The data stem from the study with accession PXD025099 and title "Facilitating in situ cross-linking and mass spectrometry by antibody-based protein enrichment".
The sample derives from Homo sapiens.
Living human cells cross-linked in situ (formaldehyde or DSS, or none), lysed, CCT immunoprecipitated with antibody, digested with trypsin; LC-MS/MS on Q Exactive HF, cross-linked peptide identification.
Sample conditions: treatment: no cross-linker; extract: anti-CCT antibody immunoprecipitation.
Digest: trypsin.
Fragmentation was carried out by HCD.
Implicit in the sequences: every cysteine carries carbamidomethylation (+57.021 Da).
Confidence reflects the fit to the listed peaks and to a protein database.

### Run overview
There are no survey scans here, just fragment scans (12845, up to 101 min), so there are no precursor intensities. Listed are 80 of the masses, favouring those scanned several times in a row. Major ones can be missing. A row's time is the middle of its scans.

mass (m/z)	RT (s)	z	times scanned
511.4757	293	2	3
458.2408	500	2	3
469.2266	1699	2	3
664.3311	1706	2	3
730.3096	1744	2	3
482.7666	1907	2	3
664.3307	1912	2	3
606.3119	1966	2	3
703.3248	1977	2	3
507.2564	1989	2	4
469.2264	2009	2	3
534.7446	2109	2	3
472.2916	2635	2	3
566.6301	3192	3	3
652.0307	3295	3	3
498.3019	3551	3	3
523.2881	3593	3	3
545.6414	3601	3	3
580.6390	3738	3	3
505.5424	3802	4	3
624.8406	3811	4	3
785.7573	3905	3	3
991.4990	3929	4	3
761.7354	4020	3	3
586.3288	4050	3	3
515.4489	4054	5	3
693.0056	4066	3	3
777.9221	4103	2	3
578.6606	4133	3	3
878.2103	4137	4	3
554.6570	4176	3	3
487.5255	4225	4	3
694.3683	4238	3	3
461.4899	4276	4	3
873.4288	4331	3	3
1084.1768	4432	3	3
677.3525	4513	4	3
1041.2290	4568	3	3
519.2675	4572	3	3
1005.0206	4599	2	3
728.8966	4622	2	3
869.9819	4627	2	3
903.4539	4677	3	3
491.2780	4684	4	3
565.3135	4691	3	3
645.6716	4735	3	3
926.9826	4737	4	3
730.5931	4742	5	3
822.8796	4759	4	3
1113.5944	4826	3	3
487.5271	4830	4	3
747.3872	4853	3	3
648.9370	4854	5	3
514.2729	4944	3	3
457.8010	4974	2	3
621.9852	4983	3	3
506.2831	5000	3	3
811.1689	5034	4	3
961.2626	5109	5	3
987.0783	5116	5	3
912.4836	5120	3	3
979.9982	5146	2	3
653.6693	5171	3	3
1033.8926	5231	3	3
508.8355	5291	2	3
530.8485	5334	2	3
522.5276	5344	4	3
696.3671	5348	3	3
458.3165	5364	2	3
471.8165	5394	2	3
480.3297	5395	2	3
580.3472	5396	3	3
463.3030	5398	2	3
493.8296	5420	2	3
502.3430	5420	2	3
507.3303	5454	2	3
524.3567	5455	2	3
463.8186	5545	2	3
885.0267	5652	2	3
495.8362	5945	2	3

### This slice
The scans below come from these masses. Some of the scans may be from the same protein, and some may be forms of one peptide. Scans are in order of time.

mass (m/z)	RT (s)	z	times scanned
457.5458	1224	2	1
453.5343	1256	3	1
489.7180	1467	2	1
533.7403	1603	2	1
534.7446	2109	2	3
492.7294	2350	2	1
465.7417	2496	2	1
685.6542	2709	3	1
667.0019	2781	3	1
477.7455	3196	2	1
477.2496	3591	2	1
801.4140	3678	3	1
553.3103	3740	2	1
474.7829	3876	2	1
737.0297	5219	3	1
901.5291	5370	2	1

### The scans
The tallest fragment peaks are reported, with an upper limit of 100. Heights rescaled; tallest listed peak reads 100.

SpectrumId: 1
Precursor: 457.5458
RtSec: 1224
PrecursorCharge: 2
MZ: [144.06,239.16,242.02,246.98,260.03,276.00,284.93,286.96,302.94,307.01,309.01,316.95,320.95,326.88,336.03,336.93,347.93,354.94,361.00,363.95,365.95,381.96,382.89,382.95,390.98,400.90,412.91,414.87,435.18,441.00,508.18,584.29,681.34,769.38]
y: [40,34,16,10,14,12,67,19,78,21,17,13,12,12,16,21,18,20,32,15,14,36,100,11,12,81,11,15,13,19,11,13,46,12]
Assignments: -
Possible sequences: unknown

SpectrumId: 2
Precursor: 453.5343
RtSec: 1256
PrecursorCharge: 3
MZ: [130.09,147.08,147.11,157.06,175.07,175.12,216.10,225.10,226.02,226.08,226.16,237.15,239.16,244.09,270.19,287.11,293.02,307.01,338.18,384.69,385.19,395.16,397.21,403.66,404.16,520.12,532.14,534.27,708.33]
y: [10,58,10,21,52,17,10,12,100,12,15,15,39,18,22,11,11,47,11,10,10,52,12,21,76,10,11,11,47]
Assignments: 147.11 y(1) | 397.21 y(3) | 534.27 y(4) | 708.33 y(6) | 175.07 b(2) | 130.09 y(1)-NH3 | 157.06 b(2)-H2O | 244.09 b(3)-H2O | 147.08 a(2)
Possible sequences:
#1 SSSSSSQSSHSYK (0.90)
Source protein: Thyroid hormone receptor-associated protein 3 (THRAP3, Q9Y2W1)

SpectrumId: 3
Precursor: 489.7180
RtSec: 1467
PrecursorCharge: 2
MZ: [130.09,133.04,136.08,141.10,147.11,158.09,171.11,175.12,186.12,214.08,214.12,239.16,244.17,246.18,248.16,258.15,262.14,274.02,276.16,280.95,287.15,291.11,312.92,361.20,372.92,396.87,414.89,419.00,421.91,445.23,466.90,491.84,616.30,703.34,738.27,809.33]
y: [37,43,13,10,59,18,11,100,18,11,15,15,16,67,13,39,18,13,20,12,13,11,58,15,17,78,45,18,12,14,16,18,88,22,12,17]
Assignments: -
Possible sequences: unassigned

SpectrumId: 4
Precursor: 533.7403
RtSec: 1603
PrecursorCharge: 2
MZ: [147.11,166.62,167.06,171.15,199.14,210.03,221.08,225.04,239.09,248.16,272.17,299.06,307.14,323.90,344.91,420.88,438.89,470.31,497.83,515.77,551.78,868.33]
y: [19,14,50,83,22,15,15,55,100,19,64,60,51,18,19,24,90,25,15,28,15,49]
Assignments: -
Possible sequences: no confident match

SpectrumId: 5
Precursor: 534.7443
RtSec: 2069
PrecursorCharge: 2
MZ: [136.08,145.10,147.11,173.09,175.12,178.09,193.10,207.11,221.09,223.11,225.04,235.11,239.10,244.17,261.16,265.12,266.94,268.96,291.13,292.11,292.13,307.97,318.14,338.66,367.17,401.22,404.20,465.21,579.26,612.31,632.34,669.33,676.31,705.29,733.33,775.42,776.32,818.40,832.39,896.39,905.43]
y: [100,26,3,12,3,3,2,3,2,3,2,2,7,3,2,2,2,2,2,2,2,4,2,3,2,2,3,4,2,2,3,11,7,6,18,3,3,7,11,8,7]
Assignments: 147.11 y(1) | 261.16 y(2) | 465.21 y(4) | 579.26 y(5) | 676.31 y(6) | 338.66 y(6)^2+ | 733.33 y(7) | 367.17 y(7)^2+ | 896.39 y(8) | 173.09 b(2) | 401.22 y(4)-CH4SO | 612.31 y(6)-CH4SO | 669.33 y(7)-CH4SO | 832.39 y(8)-CH4SO | 318.14 b(3)-H2O | 145.10 a(2) | 193.10 int YG-CO | 207.11 int AY-CO | 221.09 int YG | 235.11 int AY | 292.13 int AYG | 136.08 immonium Y
Possible sequences:
#1 TAYGPNGM[Oxidation]NK (0.99)
Source protein: T-complex protein 1 subunit theta (CCT8, P50990)

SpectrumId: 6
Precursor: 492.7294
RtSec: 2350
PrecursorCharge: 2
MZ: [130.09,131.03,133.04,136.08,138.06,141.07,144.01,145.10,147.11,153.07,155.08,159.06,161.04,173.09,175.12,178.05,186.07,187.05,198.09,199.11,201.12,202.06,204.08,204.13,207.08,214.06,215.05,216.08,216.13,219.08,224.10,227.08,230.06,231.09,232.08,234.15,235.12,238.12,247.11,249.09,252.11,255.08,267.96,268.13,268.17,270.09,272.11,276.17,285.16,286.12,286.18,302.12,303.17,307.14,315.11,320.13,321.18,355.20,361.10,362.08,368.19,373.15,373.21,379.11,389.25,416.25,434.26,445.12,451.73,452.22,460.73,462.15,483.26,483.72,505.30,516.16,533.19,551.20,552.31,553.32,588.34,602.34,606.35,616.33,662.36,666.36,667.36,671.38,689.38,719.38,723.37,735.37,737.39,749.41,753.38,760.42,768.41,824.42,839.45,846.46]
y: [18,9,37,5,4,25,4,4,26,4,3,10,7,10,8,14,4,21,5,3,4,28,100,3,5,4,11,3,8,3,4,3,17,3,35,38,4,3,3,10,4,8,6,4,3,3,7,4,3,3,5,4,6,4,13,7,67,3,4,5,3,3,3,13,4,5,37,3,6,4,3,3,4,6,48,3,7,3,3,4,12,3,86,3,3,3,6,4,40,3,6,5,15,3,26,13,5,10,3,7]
Assignments: 147.11 y(1) | 234.15 y(2) | 321.18 y(3) | 434.26 y(4) | 505.30 y(5) | 606.35 y(6) | 753.38 y(7) | 824.42 y(8) | 232.08 b(2) | 379.11 b(3) | 551.20 b(5) | 130.09 y(1)-NH3 | 216.13 y(2)-H2O | 303.17 y(3)-H2O | 416.25 y(4)-H2O | 588.34 y(6)-H2O | 689.38 y(7)-CH4SO | 735.37 y(7)-H2O | 368.19 y(7)-H2O^2+ | 760.42 y(8)-CH4SO | 214.06 b(2)-H2O | 315.11 b(3)-CH4SO | 361.10 b(3)-H2O | 462.15 b(4)-H2O | 533.19 b(5)-H2O | 133.04 a(1) | 204.08 a(2) | 460.73 precursor-CH4SO^2+ | 483.72 precursor-H2O^2+ | 145.10 int TA-CO | 155.08 int TA-H2O | 173.09 int TA | 201.12 int LS | 219.08 int AM[Oxidation] | 249.09 int M[Oxidation]T | 268.17 int TAL-H2O | 286.18 int TAL | 302.12 int AM[Oxidation]T-H2O | 320.13 int AM[Oxidation]T | 373.21 int TALS
Possible sequences:
#1 CAM[Oxidation]TALSSK (0.99)
Source protein: T-complex protein 1 subunit eta (CCT7, Q99832)

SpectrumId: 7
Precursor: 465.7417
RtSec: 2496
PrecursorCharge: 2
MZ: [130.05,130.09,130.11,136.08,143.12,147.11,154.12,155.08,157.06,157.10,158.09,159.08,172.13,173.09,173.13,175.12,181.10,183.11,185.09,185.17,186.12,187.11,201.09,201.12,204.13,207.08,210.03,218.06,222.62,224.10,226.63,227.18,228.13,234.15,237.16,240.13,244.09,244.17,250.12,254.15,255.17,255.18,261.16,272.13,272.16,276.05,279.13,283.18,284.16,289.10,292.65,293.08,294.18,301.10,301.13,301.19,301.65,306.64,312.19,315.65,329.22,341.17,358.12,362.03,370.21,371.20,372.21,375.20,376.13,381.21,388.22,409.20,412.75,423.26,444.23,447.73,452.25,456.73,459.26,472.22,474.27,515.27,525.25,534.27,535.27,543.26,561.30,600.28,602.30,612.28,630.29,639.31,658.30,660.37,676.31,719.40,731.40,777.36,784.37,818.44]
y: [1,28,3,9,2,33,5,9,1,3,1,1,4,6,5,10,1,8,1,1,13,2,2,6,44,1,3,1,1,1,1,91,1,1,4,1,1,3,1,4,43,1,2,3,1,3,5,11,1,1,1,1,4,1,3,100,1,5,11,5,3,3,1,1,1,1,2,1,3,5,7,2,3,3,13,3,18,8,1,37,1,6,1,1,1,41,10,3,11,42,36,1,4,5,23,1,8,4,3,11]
Assignments: 147.11 y(1) | 204.13 y(2) | 301.19 y(3) | 388.22 y(4) | 459.26 y(5) | 472.22 b(4) | 543.26 b(5) | 630.29 b(6) | 784.37 b(8) | 130.09 y(1)-NH3 | 186.12 y(2)-H2O | 187.11 y(2)-NH3 | 283.18 y(3)-H2O | 284.16 y(3)-NH3 | 370.21 y(4)-H2O | 525.25 b(5)-H2O | 612.28 b(6)-H2O | 444.23 a(4) | 602.30 a(6) | 456.73 precursor-H2O^2+ | 155.08 int PG | 157.10 int GV | 159.08 int AS | 173.09 int EA-CO | 185.09 int SP | 201.09 int EA
Possible sequences:
#1 WGVEASPGK (0.75)
Source protein: Zinc finger and BTB domain-containing protein 3 (ZBTB3, Q9H5J0), if the peptide is right

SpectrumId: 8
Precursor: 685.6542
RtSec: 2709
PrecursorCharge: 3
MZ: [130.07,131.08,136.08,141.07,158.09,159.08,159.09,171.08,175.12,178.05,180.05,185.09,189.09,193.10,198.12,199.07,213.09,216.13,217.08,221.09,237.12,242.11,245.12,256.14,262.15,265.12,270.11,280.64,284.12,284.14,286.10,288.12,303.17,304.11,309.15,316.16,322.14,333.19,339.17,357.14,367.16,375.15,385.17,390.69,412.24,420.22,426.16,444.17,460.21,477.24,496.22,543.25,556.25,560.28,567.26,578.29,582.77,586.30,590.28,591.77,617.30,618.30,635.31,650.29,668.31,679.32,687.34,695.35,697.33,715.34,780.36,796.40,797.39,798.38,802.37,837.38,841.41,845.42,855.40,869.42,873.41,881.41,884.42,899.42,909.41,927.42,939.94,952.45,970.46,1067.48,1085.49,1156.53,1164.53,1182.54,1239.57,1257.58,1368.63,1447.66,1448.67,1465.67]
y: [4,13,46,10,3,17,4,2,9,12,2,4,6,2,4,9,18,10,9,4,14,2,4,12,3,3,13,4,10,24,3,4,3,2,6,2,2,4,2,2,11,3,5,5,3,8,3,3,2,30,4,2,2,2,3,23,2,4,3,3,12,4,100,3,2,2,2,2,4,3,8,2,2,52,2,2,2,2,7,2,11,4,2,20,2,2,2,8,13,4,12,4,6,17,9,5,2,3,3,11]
Assignments: 175.12 y(1) | 262.15 y(2) | 333.19 y(3) | 420.22 y(4) | 477.24 y(5) | 578.29 y(6) | 635.31 y(7) | 798.38 y(8) | 899.42 y(9) | 1182.54 y(12) | 591.77 y(12)^2+ | 1368.63 y(13) | 1465.67 y(14) | 797.39 y(15)^2+ | 884.42 y(17)^2+ | 159.08 b(2) | 288.12 b(3) | 375.15 b(4) | 590.28 b(6) | 687.34 b(7) | 873.41 b(8) | 970.46 b(9) | 1085.49 b(10) | 543.25 b(10)^2+ | 1156.53 b(11) | 1257.58 b(12) | 158.09 y(1)-NH3 | 245.12 y(2)-NH3 | 316.16 y(3)-NH3 | 460.21 y(5)-NH3 | 560.28 y(6)-H2O | 280.64 y(6)-H2O^2+ | 617.30 y(7)-H2O | 309.15 y(7)-H2O^2+ | 780.36 y(8)-H2O | 390.69 y(8)-H2O^2+ | 881.41 y(9)-H2O | 1164.53 y(12)-H2O | 582.77 y(12)-H2O^2+ | 1447.66 y(14)-H2O | 939.94 y(18)-H2O^2+ | 141.07 b(2)-H2O | 270.11 b(3)-H2O | 357.14 b(4)-H2O | 444.17 b(5)-H2O | 855.40 b(8)-H2O | 952.45 b(9)-H2O | 1067.48 b(10)-H2O | 1239.57 b(12)-H2O | 131.08 a(2) | 845.42 a(8) | 185.09 int PD-CO | 189.09 int SE-CO | 193.10 int YG-CO | 198.12 int SK-H2O | 199.07 int SE-H2O | 213.09 int PD | 216.13 int SK | 217.08 int SE | 221.09 int YG | 237.12 int TY-CO | 256.14 int PW-CO | 265.12 int TY | 284.12 int PDA | 284.14 int PW | 286.10 int SES-H2O | 303.17 int SSK | 304.11 int SES | 322.14 int TYG | 385.17 int PDAT | 412.24 int KPW | 496.22 int PWPD | 567.26 int PWPDA | 668.31 int PWPDAT | 136.08 immonium Y | 159.09 immonium W | 1448.67 y(14)-H2O isotope
Possible sequences:
#1 ASESSKPWPDATYGTGSASR (0.99)
Source protein: Thyroid hormone receptor-associated protein 3 (THRAP3, Q9Y2W1)

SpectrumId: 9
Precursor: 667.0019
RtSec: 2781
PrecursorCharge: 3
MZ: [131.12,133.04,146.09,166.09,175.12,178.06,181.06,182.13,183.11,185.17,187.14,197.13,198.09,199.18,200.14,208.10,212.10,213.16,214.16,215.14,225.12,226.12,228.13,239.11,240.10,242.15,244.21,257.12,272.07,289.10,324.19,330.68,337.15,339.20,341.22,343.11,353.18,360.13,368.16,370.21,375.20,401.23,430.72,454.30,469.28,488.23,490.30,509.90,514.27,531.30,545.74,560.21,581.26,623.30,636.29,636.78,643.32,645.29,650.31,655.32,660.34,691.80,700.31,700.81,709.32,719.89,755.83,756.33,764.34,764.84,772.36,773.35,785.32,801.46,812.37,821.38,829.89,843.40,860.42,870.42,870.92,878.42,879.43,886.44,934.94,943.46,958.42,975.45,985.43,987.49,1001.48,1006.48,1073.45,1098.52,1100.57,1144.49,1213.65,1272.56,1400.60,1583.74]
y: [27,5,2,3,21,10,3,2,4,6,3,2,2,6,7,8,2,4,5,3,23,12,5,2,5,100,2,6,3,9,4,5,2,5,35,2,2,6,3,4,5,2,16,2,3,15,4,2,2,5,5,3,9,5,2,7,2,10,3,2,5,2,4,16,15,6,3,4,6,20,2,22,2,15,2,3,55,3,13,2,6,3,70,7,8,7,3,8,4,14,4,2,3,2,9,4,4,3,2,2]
Assignments: 175.12 y(1) | 375.20 y(3) | 531.30 y(4) | 660.34 y(5) | 330.68 y(5)^2+ | 860.42 y(7) | 430.72 y(7)^2+ | 975.45 y(8) | 488.23 y(8)^2+ | 545.74 y(9)^2+ | 581.26 y(10)^2+ | 645.29 y(11)^2+ | 709.32 y(12)^2+ | 773.35 y(13)^2+ | 829.89 y(14)^2+ | 879.43 y(15)^2+ | 943.46 y(16)^2+ | 242.15 b(2) | 341.22 b(3) | 454.30 b(4) | 514.27 y(4)-NH3 | 643.32 y(5)-NH3 | 772.36 y(6)-NH3 | 843.40 y(7)-NH3 | 958.42 y(8)-NH3 | 1073.45 y(9)-NH3 | 1144.49 y(10)-NH3 | 1272.56 y(11)-NH3 | 636.29 y(11)-H2O^2+ | 636.78 y(11)-NH3^2+ | 1400.60 y(12)-NH3 | 700.31 y(12)-H2O^2+ | 700.81 y(12)-NH3^2+ | 764.34 y(13)-H2O^2+ | 764.84 y(13)-NH3^2+ | 821.38 y(14)-NH3^2+ | 870.42 y(15)-H2O^2+ | 870.92 y(15)-NH3^2+ | 934.94 y(16)-NH3^2+ | 225.12 b(2)-NH3 | 324.19 b(3)-NH3 | 214.16 a(2) | 185.17 int VL-CO | 200.14 int QV-CO | 213.16 int VL | 228.13 int QV | 257.12 int QQ | 370.21 int LQQ | 469.28 int QVLQ
Possible sequences:
#1 IQVLQQQADDAEERAER (0.99)
Source protein: Isoform 2 of Tropomyosin alpha-3 chain (TPM3, P06753-2) (or a close relative)

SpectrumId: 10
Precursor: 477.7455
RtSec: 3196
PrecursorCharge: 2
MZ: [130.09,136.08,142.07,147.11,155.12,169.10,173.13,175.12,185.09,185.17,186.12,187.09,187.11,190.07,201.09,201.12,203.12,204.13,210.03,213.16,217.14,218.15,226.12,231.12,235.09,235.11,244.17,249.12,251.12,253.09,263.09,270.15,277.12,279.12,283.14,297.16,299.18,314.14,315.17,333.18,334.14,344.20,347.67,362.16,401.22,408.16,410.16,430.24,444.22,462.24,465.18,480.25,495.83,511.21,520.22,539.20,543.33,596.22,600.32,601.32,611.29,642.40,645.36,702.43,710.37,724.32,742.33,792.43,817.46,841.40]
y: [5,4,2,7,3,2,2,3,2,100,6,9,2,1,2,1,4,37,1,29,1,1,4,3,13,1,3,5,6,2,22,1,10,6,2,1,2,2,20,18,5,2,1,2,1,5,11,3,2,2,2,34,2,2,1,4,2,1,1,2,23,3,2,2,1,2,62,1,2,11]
Assignments: 147.11 y(1) | 204.13 y(2) | 333.18 y(3) | 480.25 y(4) | 611.29 y(5) | 742.33 y(6) | 841.40 y(7) | 213.16 b(2) | 344.20 b(3) | 130.09 y(1)-NH3 | 186.12 y(2)-H2O | 187.11 y(2)-NH3 | 315.17 y(3)-H2O | 462.24 y(4)-H2O | 724.32 y(6)-H2O | 185.17 a(2) | 203.12 int VM-CO | 231.12 int VM | 235.09 int MM-CO | 249.12 int FE-CO | 251.12 int MF-CO | 263.09 int MM | 277.12 int FE | 279.12 int MF | 334.14 int FEG | 362.16 int VMM | 408.16 int MFE | 410.16 int MMF | 465.18 int MFEG | 539.20 int MMFE
Possible sequences:
#1 LVMMFEGK (0.99)
Source protein: Allograft inflammatory factor 1-like (AIF1L, Q9BQI0)

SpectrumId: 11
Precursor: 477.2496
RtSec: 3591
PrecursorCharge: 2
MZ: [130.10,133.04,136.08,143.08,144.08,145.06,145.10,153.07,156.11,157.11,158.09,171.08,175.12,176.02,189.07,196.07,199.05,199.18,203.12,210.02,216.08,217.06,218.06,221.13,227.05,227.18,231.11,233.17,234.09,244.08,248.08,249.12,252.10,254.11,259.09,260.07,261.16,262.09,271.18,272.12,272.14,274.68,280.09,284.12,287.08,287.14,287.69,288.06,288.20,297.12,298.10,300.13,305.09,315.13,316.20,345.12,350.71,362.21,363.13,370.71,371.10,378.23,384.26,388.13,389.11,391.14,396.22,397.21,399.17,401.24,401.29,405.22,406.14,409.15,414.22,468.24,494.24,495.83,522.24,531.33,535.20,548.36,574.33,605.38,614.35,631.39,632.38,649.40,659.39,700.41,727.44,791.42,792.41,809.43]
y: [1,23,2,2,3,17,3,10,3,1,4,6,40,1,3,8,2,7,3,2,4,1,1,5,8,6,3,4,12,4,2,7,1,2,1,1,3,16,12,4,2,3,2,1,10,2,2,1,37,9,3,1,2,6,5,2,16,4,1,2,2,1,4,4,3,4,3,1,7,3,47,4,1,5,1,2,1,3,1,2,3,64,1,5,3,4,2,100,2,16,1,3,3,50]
Assignments: 175.12 y(1) | 288.20 y(2) | 401.29 y(3) | 548.36 y(4) | 274.68 y(4)^2+ | 649.40 y(5) | 809.43 y(6) | 405.22 y(6)^2+ | 145.06 b(1) | 305.09 b(2) | 406.14 b(3) | 157.11 y(1)-H2O | 158.09 y(1)-NH3 | 271.18 y(2)-NH3 | 384.26 y(3)-NH3 | 531.33 y(4)-NH3 | 631.39 y(5)-H2O | 632.38 y(5)-NH3 | 316.20 y(5)-H2O^2+ | 791.42 y(6)-H2O | 792.41 y(6)-NH3 | 396.22 y(6)-H2O^2+ | 287.08 b(2)-H2O | 388.13 b(3)-H2O | 535.20 b(4)-H2O | 468.24 precursor-H2O^2+ | 199.18 int IL-CO | 221.13 int TF-CO | 227.18 int IL | 231.11 int TF-H2O | 233.17 int FI-CO | 234.09 int CT-CO | 244.08 int CT-H2O | 249.12 int TF | 261.16 int FI | 262.09 int CT | 362.21 int TFI | 391.14 int CTF-H2O | 409.15 int CTF | 522.24 int CTFI | 133.04 immonium C(cam)
Possible sequences:
#1 [Carbamyl]-TCTFILR (0.90)
Source protein: T-complex protein 1 subunit eta (CCT7, Q99832)

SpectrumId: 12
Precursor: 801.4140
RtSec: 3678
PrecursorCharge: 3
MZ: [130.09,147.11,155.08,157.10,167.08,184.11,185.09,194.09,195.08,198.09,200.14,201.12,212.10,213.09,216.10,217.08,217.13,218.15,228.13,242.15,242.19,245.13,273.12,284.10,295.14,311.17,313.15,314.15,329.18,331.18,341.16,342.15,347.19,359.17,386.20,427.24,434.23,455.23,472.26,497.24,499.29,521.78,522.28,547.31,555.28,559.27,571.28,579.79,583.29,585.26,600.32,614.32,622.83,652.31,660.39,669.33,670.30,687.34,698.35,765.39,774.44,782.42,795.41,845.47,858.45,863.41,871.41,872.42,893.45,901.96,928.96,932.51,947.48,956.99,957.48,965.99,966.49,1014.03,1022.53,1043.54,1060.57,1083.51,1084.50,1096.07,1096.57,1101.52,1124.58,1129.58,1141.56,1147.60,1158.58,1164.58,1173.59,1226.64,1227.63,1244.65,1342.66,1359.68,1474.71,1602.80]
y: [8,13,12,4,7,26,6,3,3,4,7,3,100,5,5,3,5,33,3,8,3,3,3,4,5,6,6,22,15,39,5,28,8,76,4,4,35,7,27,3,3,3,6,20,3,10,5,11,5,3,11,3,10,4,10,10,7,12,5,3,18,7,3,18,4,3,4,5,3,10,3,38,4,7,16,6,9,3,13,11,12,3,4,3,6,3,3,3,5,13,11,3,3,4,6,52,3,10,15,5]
Assignments: 472.26 y(4) | 1043.54 y(9) | 522.28 y(9)^2+ | 1158.58 y(10) | 579.79 y(10)^2+ | 1244.65 b(13) | 1359.68 b(14) | 1474.71 b(15) | 965.99 b(19)^2+ | 455.23 y(4)-NH3 | 555.28 y(5)-H2O | 1141.56 y(10)-NH3 | 571.28 y(10)-NH3^2+ | 1226.64 b(13)-H2O | 1227.63 b(13)-NH3 | 1342.66 b(14)-NH3 | 956.99 b(19)-H2O^2+ | 957.48 b(19)-NH3^2+ | 795.41 precursor-H2O^3+ | 966.49 b(19)^2+ isotope
Possible sequences:
#1 [Gln->pyro-Glu]-QLTPLPPSAPTSADDNIKTPAER (0.60)
Source protein: Nuclear pore complex-interacting protein family member B11 (NPIPB11, E5RHQ5), if the peptide is right

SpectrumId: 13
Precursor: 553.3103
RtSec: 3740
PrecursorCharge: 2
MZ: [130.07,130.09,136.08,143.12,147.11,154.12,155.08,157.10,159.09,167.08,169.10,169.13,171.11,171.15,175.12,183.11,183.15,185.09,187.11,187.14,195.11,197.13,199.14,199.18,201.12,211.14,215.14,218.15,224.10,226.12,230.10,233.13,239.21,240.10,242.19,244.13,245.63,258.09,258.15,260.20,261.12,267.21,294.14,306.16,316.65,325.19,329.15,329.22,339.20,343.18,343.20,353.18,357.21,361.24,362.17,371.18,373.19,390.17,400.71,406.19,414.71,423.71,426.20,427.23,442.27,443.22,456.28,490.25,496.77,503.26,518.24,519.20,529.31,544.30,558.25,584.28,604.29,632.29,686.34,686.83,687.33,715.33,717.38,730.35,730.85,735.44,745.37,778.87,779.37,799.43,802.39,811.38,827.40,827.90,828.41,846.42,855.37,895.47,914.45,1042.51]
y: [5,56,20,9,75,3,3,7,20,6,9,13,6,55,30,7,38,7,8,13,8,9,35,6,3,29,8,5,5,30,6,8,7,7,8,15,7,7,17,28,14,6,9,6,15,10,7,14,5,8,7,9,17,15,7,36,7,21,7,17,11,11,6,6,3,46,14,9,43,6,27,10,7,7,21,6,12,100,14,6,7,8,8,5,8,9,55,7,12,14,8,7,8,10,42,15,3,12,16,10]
Assignments: 147.11 y(1) | 260.20 y(2) | 361.24 y(3) | 496.77 y(8)^2+ | 632.29 b(5) | 745.37 b(6) | 846.42 b(7) | 130.09 y(1)-NH3 | 242.19 y(2)-H2O | 828.41 b(7)-H2O | 604.29 a(5) | 717.38 a(6) | 544.30 precursor-H2O^2+ | 519.20 int WQGM[Oxidation] | 159.09 immonium W
Possible sequences:
#1 IWQGM[Oxidation]LTIK (0.50)
Source protein: Dynein axonemal heavy chain 8 (DNAH8, Q96JB1), if the peptide is right

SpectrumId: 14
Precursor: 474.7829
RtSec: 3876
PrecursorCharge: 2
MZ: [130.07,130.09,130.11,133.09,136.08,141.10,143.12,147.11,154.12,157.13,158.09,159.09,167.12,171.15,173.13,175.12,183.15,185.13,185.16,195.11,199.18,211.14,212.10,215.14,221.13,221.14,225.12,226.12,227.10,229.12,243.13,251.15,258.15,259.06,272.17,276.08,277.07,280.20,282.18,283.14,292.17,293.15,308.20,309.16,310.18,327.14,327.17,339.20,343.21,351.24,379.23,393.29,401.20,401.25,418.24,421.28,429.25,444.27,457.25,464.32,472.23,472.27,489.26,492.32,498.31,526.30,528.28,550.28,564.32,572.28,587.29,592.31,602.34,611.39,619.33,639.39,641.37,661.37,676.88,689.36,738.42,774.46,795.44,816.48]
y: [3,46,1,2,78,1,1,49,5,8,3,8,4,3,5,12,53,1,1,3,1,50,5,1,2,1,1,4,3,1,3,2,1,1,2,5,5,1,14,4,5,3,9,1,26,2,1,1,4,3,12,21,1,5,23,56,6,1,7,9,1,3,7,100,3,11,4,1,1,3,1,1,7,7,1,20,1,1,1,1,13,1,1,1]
Assignments: 147.11 y(1) | 310.18 y(2) | 457.25 y(3) | 641.37 y(5) | 738.42 y(6) | 418.24 y(7)^2+ | 211.14 b(2) | 308.20 b(3) | 379.23 b(4) | 492.32 b(5) | 639.39 b(6) | 130.09 y(1)-NH3 | 292.17 y(2)-H2O | 293.15 y(2)-NH3 | 183.15 a(2) | 280.20 a(3) | 351.24 a(4) | 464.32 a(5) | 611.39 a(6) | 157.13 int AL-CO | 167.12 int PP-CO | 185.13 int AL | 195.11 int PP | 282.18 int PAL | 429.25 int PALF | 526.30 int PPALF | 592.31 int PALFY | 689.36 int PPALFY | 136.08 immonium Y
Possible sequences:
#1 IPPALFYK (0.99)
Source protein: Protein TASOR (TASOR, Q9UK61)

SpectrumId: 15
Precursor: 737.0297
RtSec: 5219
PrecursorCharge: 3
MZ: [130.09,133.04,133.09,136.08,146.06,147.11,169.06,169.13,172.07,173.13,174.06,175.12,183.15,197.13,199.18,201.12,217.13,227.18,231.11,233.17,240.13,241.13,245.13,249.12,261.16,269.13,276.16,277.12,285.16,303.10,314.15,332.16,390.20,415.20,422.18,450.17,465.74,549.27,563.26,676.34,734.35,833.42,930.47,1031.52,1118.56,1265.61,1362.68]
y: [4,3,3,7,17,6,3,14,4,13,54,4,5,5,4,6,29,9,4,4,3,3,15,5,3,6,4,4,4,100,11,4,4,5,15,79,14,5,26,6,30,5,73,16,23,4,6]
Assignments: 147.11 y(1) | 276.16 y(2) | 549.27 y(4) | 734.35 y(6) | 833.42 y(7) | 930.47 y(8) | 465.74 y(8)^2+ | 1031.52 y(9) | 1118.56 y(10) | 1265.61 y(11) | 1362.68 y(12) | 174.06 b(1) | 303.10 b(2) | 450.17 b(3) | 563.26 b(4) | 676.34 b(5) | 130.09 y(1)-NH3 | 146.06 a(1) | 422.18 a(3) | 169.13 int PV-CO | 172.07 int GN | 197.13 int PV | 199.18 int LL-CO | 217.13 int PF-CO | 227.18 int LL | 233.17 int FL-CO | 245.13 int PF | 249.12 int EF-CO | 261.16 int FL | 269.13 int GNP | 277.12 int EF | 285.16 int LGN | 314.15 int PFS-H2O | 332.16 int PFS | 390.20 int EFL | 133.04 immonium C(cam)
Possible sequences:
#1 [Acetyl]-MEFLLGNPFSTPVGQCLEK (0.99)
Source protein: TOM1-like protein 2 (TOM1L2, Q6ZVM7)

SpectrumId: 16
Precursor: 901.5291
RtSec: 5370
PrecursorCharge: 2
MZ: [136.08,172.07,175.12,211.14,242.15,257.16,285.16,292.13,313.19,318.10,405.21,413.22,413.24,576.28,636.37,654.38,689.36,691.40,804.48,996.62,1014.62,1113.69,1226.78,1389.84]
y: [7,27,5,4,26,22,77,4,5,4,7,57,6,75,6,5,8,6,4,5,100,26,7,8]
Assignments: 691.40 y(6) | 804.48 y(7) | 1014.62 y(9) | 1113.69 y(10) | 1226.78 y(11) | 1389.84 y(12) | 172.07 b(2) | 285.16 b(3) | 413.22 b(4) | 576.28 b(5) | 689.36 b(6) | 996.62 y(9)-H2O | 257.16 a(3) | 211.14 int PI | 242.15 int LQ | 292.13 int QY | 313.19 int ALQ | 405.21 int LQY | 654.38 int PILTQT | 136.08 immonium Y
Possible sequences:
#1 [Carbamyl]-GALQYLVPILTQTLTK (0.90)
Source protein: Importin subunit beta-1 (KPNB1, Q14974)

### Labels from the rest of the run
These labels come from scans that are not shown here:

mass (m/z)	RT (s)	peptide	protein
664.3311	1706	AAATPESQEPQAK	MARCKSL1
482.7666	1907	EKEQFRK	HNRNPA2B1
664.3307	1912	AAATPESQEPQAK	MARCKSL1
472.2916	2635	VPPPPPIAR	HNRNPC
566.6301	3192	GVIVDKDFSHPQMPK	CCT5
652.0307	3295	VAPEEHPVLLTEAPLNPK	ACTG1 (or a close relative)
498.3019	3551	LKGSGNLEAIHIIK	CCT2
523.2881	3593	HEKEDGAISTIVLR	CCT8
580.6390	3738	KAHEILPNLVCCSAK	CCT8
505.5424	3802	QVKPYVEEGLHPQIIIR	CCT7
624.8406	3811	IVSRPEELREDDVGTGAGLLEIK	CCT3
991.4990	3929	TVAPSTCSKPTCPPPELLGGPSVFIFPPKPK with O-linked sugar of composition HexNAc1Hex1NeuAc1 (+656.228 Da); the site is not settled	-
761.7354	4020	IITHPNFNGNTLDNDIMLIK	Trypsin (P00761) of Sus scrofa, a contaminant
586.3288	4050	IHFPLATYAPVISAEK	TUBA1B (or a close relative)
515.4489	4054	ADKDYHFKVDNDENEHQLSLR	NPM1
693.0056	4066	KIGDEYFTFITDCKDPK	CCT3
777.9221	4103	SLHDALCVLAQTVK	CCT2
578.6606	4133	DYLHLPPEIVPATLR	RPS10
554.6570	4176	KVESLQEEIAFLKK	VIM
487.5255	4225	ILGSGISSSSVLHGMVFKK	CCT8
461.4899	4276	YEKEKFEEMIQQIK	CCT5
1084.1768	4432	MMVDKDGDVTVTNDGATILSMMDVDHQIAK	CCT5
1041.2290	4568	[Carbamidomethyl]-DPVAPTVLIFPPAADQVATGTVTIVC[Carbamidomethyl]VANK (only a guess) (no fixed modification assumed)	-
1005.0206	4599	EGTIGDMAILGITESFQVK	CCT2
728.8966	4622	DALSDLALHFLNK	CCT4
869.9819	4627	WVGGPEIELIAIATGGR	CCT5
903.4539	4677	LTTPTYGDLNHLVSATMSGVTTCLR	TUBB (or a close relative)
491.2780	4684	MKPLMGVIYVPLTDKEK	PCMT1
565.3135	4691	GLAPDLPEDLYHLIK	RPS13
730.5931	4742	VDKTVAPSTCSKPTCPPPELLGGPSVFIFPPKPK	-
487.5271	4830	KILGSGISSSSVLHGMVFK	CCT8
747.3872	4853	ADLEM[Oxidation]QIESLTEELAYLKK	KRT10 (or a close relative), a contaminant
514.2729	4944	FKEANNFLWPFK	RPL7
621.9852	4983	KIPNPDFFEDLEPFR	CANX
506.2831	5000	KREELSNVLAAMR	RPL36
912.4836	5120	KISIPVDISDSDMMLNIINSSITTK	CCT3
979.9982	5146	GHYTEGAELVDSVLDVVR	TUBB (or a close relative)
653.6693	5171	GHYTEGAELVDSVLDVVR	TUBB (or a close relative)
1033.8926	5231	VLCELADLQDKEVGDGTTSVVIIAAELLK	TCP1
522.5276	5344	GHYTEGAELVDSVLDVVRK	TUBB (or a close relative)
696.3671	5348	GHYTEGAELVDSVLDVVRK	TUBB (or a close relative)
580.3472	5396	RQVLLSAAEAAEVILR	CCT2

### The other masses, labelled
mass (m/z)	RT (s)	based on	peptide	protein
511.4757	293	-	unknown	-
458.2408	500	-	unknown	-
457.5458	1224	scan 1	unknown	-
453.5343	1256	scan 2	SSSSSSQSSHSYK	THRAP3
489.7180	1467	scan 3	unknown	-
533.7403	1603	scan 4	unknown	-
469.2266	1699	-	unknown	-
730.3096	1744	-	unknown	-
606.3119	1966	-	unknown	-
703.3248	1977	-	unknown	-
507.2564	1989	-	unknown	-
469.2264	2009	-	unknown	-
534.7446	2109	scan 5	TAYGPNGM[Oxidation]NK	CCT8
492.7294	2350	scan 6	CAM[Oxidation]TALSSK	CCT7
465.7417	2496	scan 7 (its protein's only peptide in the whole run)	WGVEASPGK (uncertain)	ZBTB3, if the peptide is right (rests on one peptide)
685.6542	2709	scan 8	ASESSKPWPDATYGTGSASR	THRAP3
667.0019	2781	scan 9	IQVLQQQADDAEERAER	TPM3 (or a close relative)
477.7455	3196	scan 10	LVMMFEGK	AIF1L
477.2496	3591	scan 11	[Carbamyl]-TCTFILR	CCT7
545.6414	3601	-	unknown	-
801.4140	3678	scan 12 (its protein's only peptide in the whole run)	[Gln->pyro-Glu]-QLTPLPPSAPTSADDNIKTPAER (uncertain)	NPIPB11, if the peptide is right (rests on one peptide)
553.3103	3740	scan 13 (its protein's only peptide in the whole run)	IWQGM[Oxidation]LTIK (only a guess)	DNAH8, if the peptide is right (rests on one peptide)
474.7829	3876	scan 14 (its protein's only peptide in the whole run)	IPPALFYK	TASOR (rests on one peptide)
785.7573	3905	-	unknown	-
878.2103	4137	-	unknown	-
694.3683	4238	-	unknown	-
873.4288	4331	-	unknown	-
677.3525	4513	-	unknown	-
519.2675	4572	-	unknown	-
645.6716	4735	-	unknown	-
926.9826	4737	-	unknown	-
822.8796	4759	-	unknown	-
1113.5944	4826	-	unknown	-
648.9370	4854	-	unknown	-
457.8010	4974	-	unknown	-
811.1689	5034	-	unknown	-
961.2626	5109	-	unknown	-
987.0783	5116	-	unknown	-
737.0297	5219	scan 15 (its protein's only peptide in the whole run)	[Acetyl]-MEFLLGNPFSTPVGQCLEK	TOM1L2 (rests on one peptide)
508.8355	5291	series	likely an ethoxylated polymer, in a series with steps of C2H4O	-
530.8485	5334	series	likely an ethoxylated polymer, in a series with steps of C2H4O	-
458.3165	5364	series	likely an ethoxylated polymer, in a series with steps of C2H4O	-
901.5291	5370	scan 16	[Carbamyl]-GALQYLVPILTQTLTK	KPNB1
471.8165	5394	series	likely an ethoxylated polymer, in a series with steps of C2H4O	-
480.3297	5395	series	likely an ethoxylated polymer, in a series with steps of C2H4O	-
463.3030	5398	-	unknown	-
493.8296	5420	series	likely an ethoxylated polymer, in a series with steps of C2H4O	-
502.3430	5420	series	likely an ethoxylated polymer, in a series with steps of C2H4O	-
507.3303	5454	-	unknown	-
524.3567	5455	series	likely an ethoxylated polymer, in a series with steps of C2H4O	-
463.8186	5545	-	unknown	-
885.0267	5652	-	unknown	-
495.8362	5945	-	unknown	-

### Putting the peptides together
- Scans 2 and 8: 2 peptides of Thyroid hormone receptor-associated protein 3 (THRAP3, Q9Y2W1). These scans cover residues 216-235 and 779-791 of its 955 residues.
- Scans 6 and 11: 2 peptides of T-complex protein 1 subunit eta (CCT7, Q99832). These scans cover residues 158-166 and 369-375 of its 543 residues.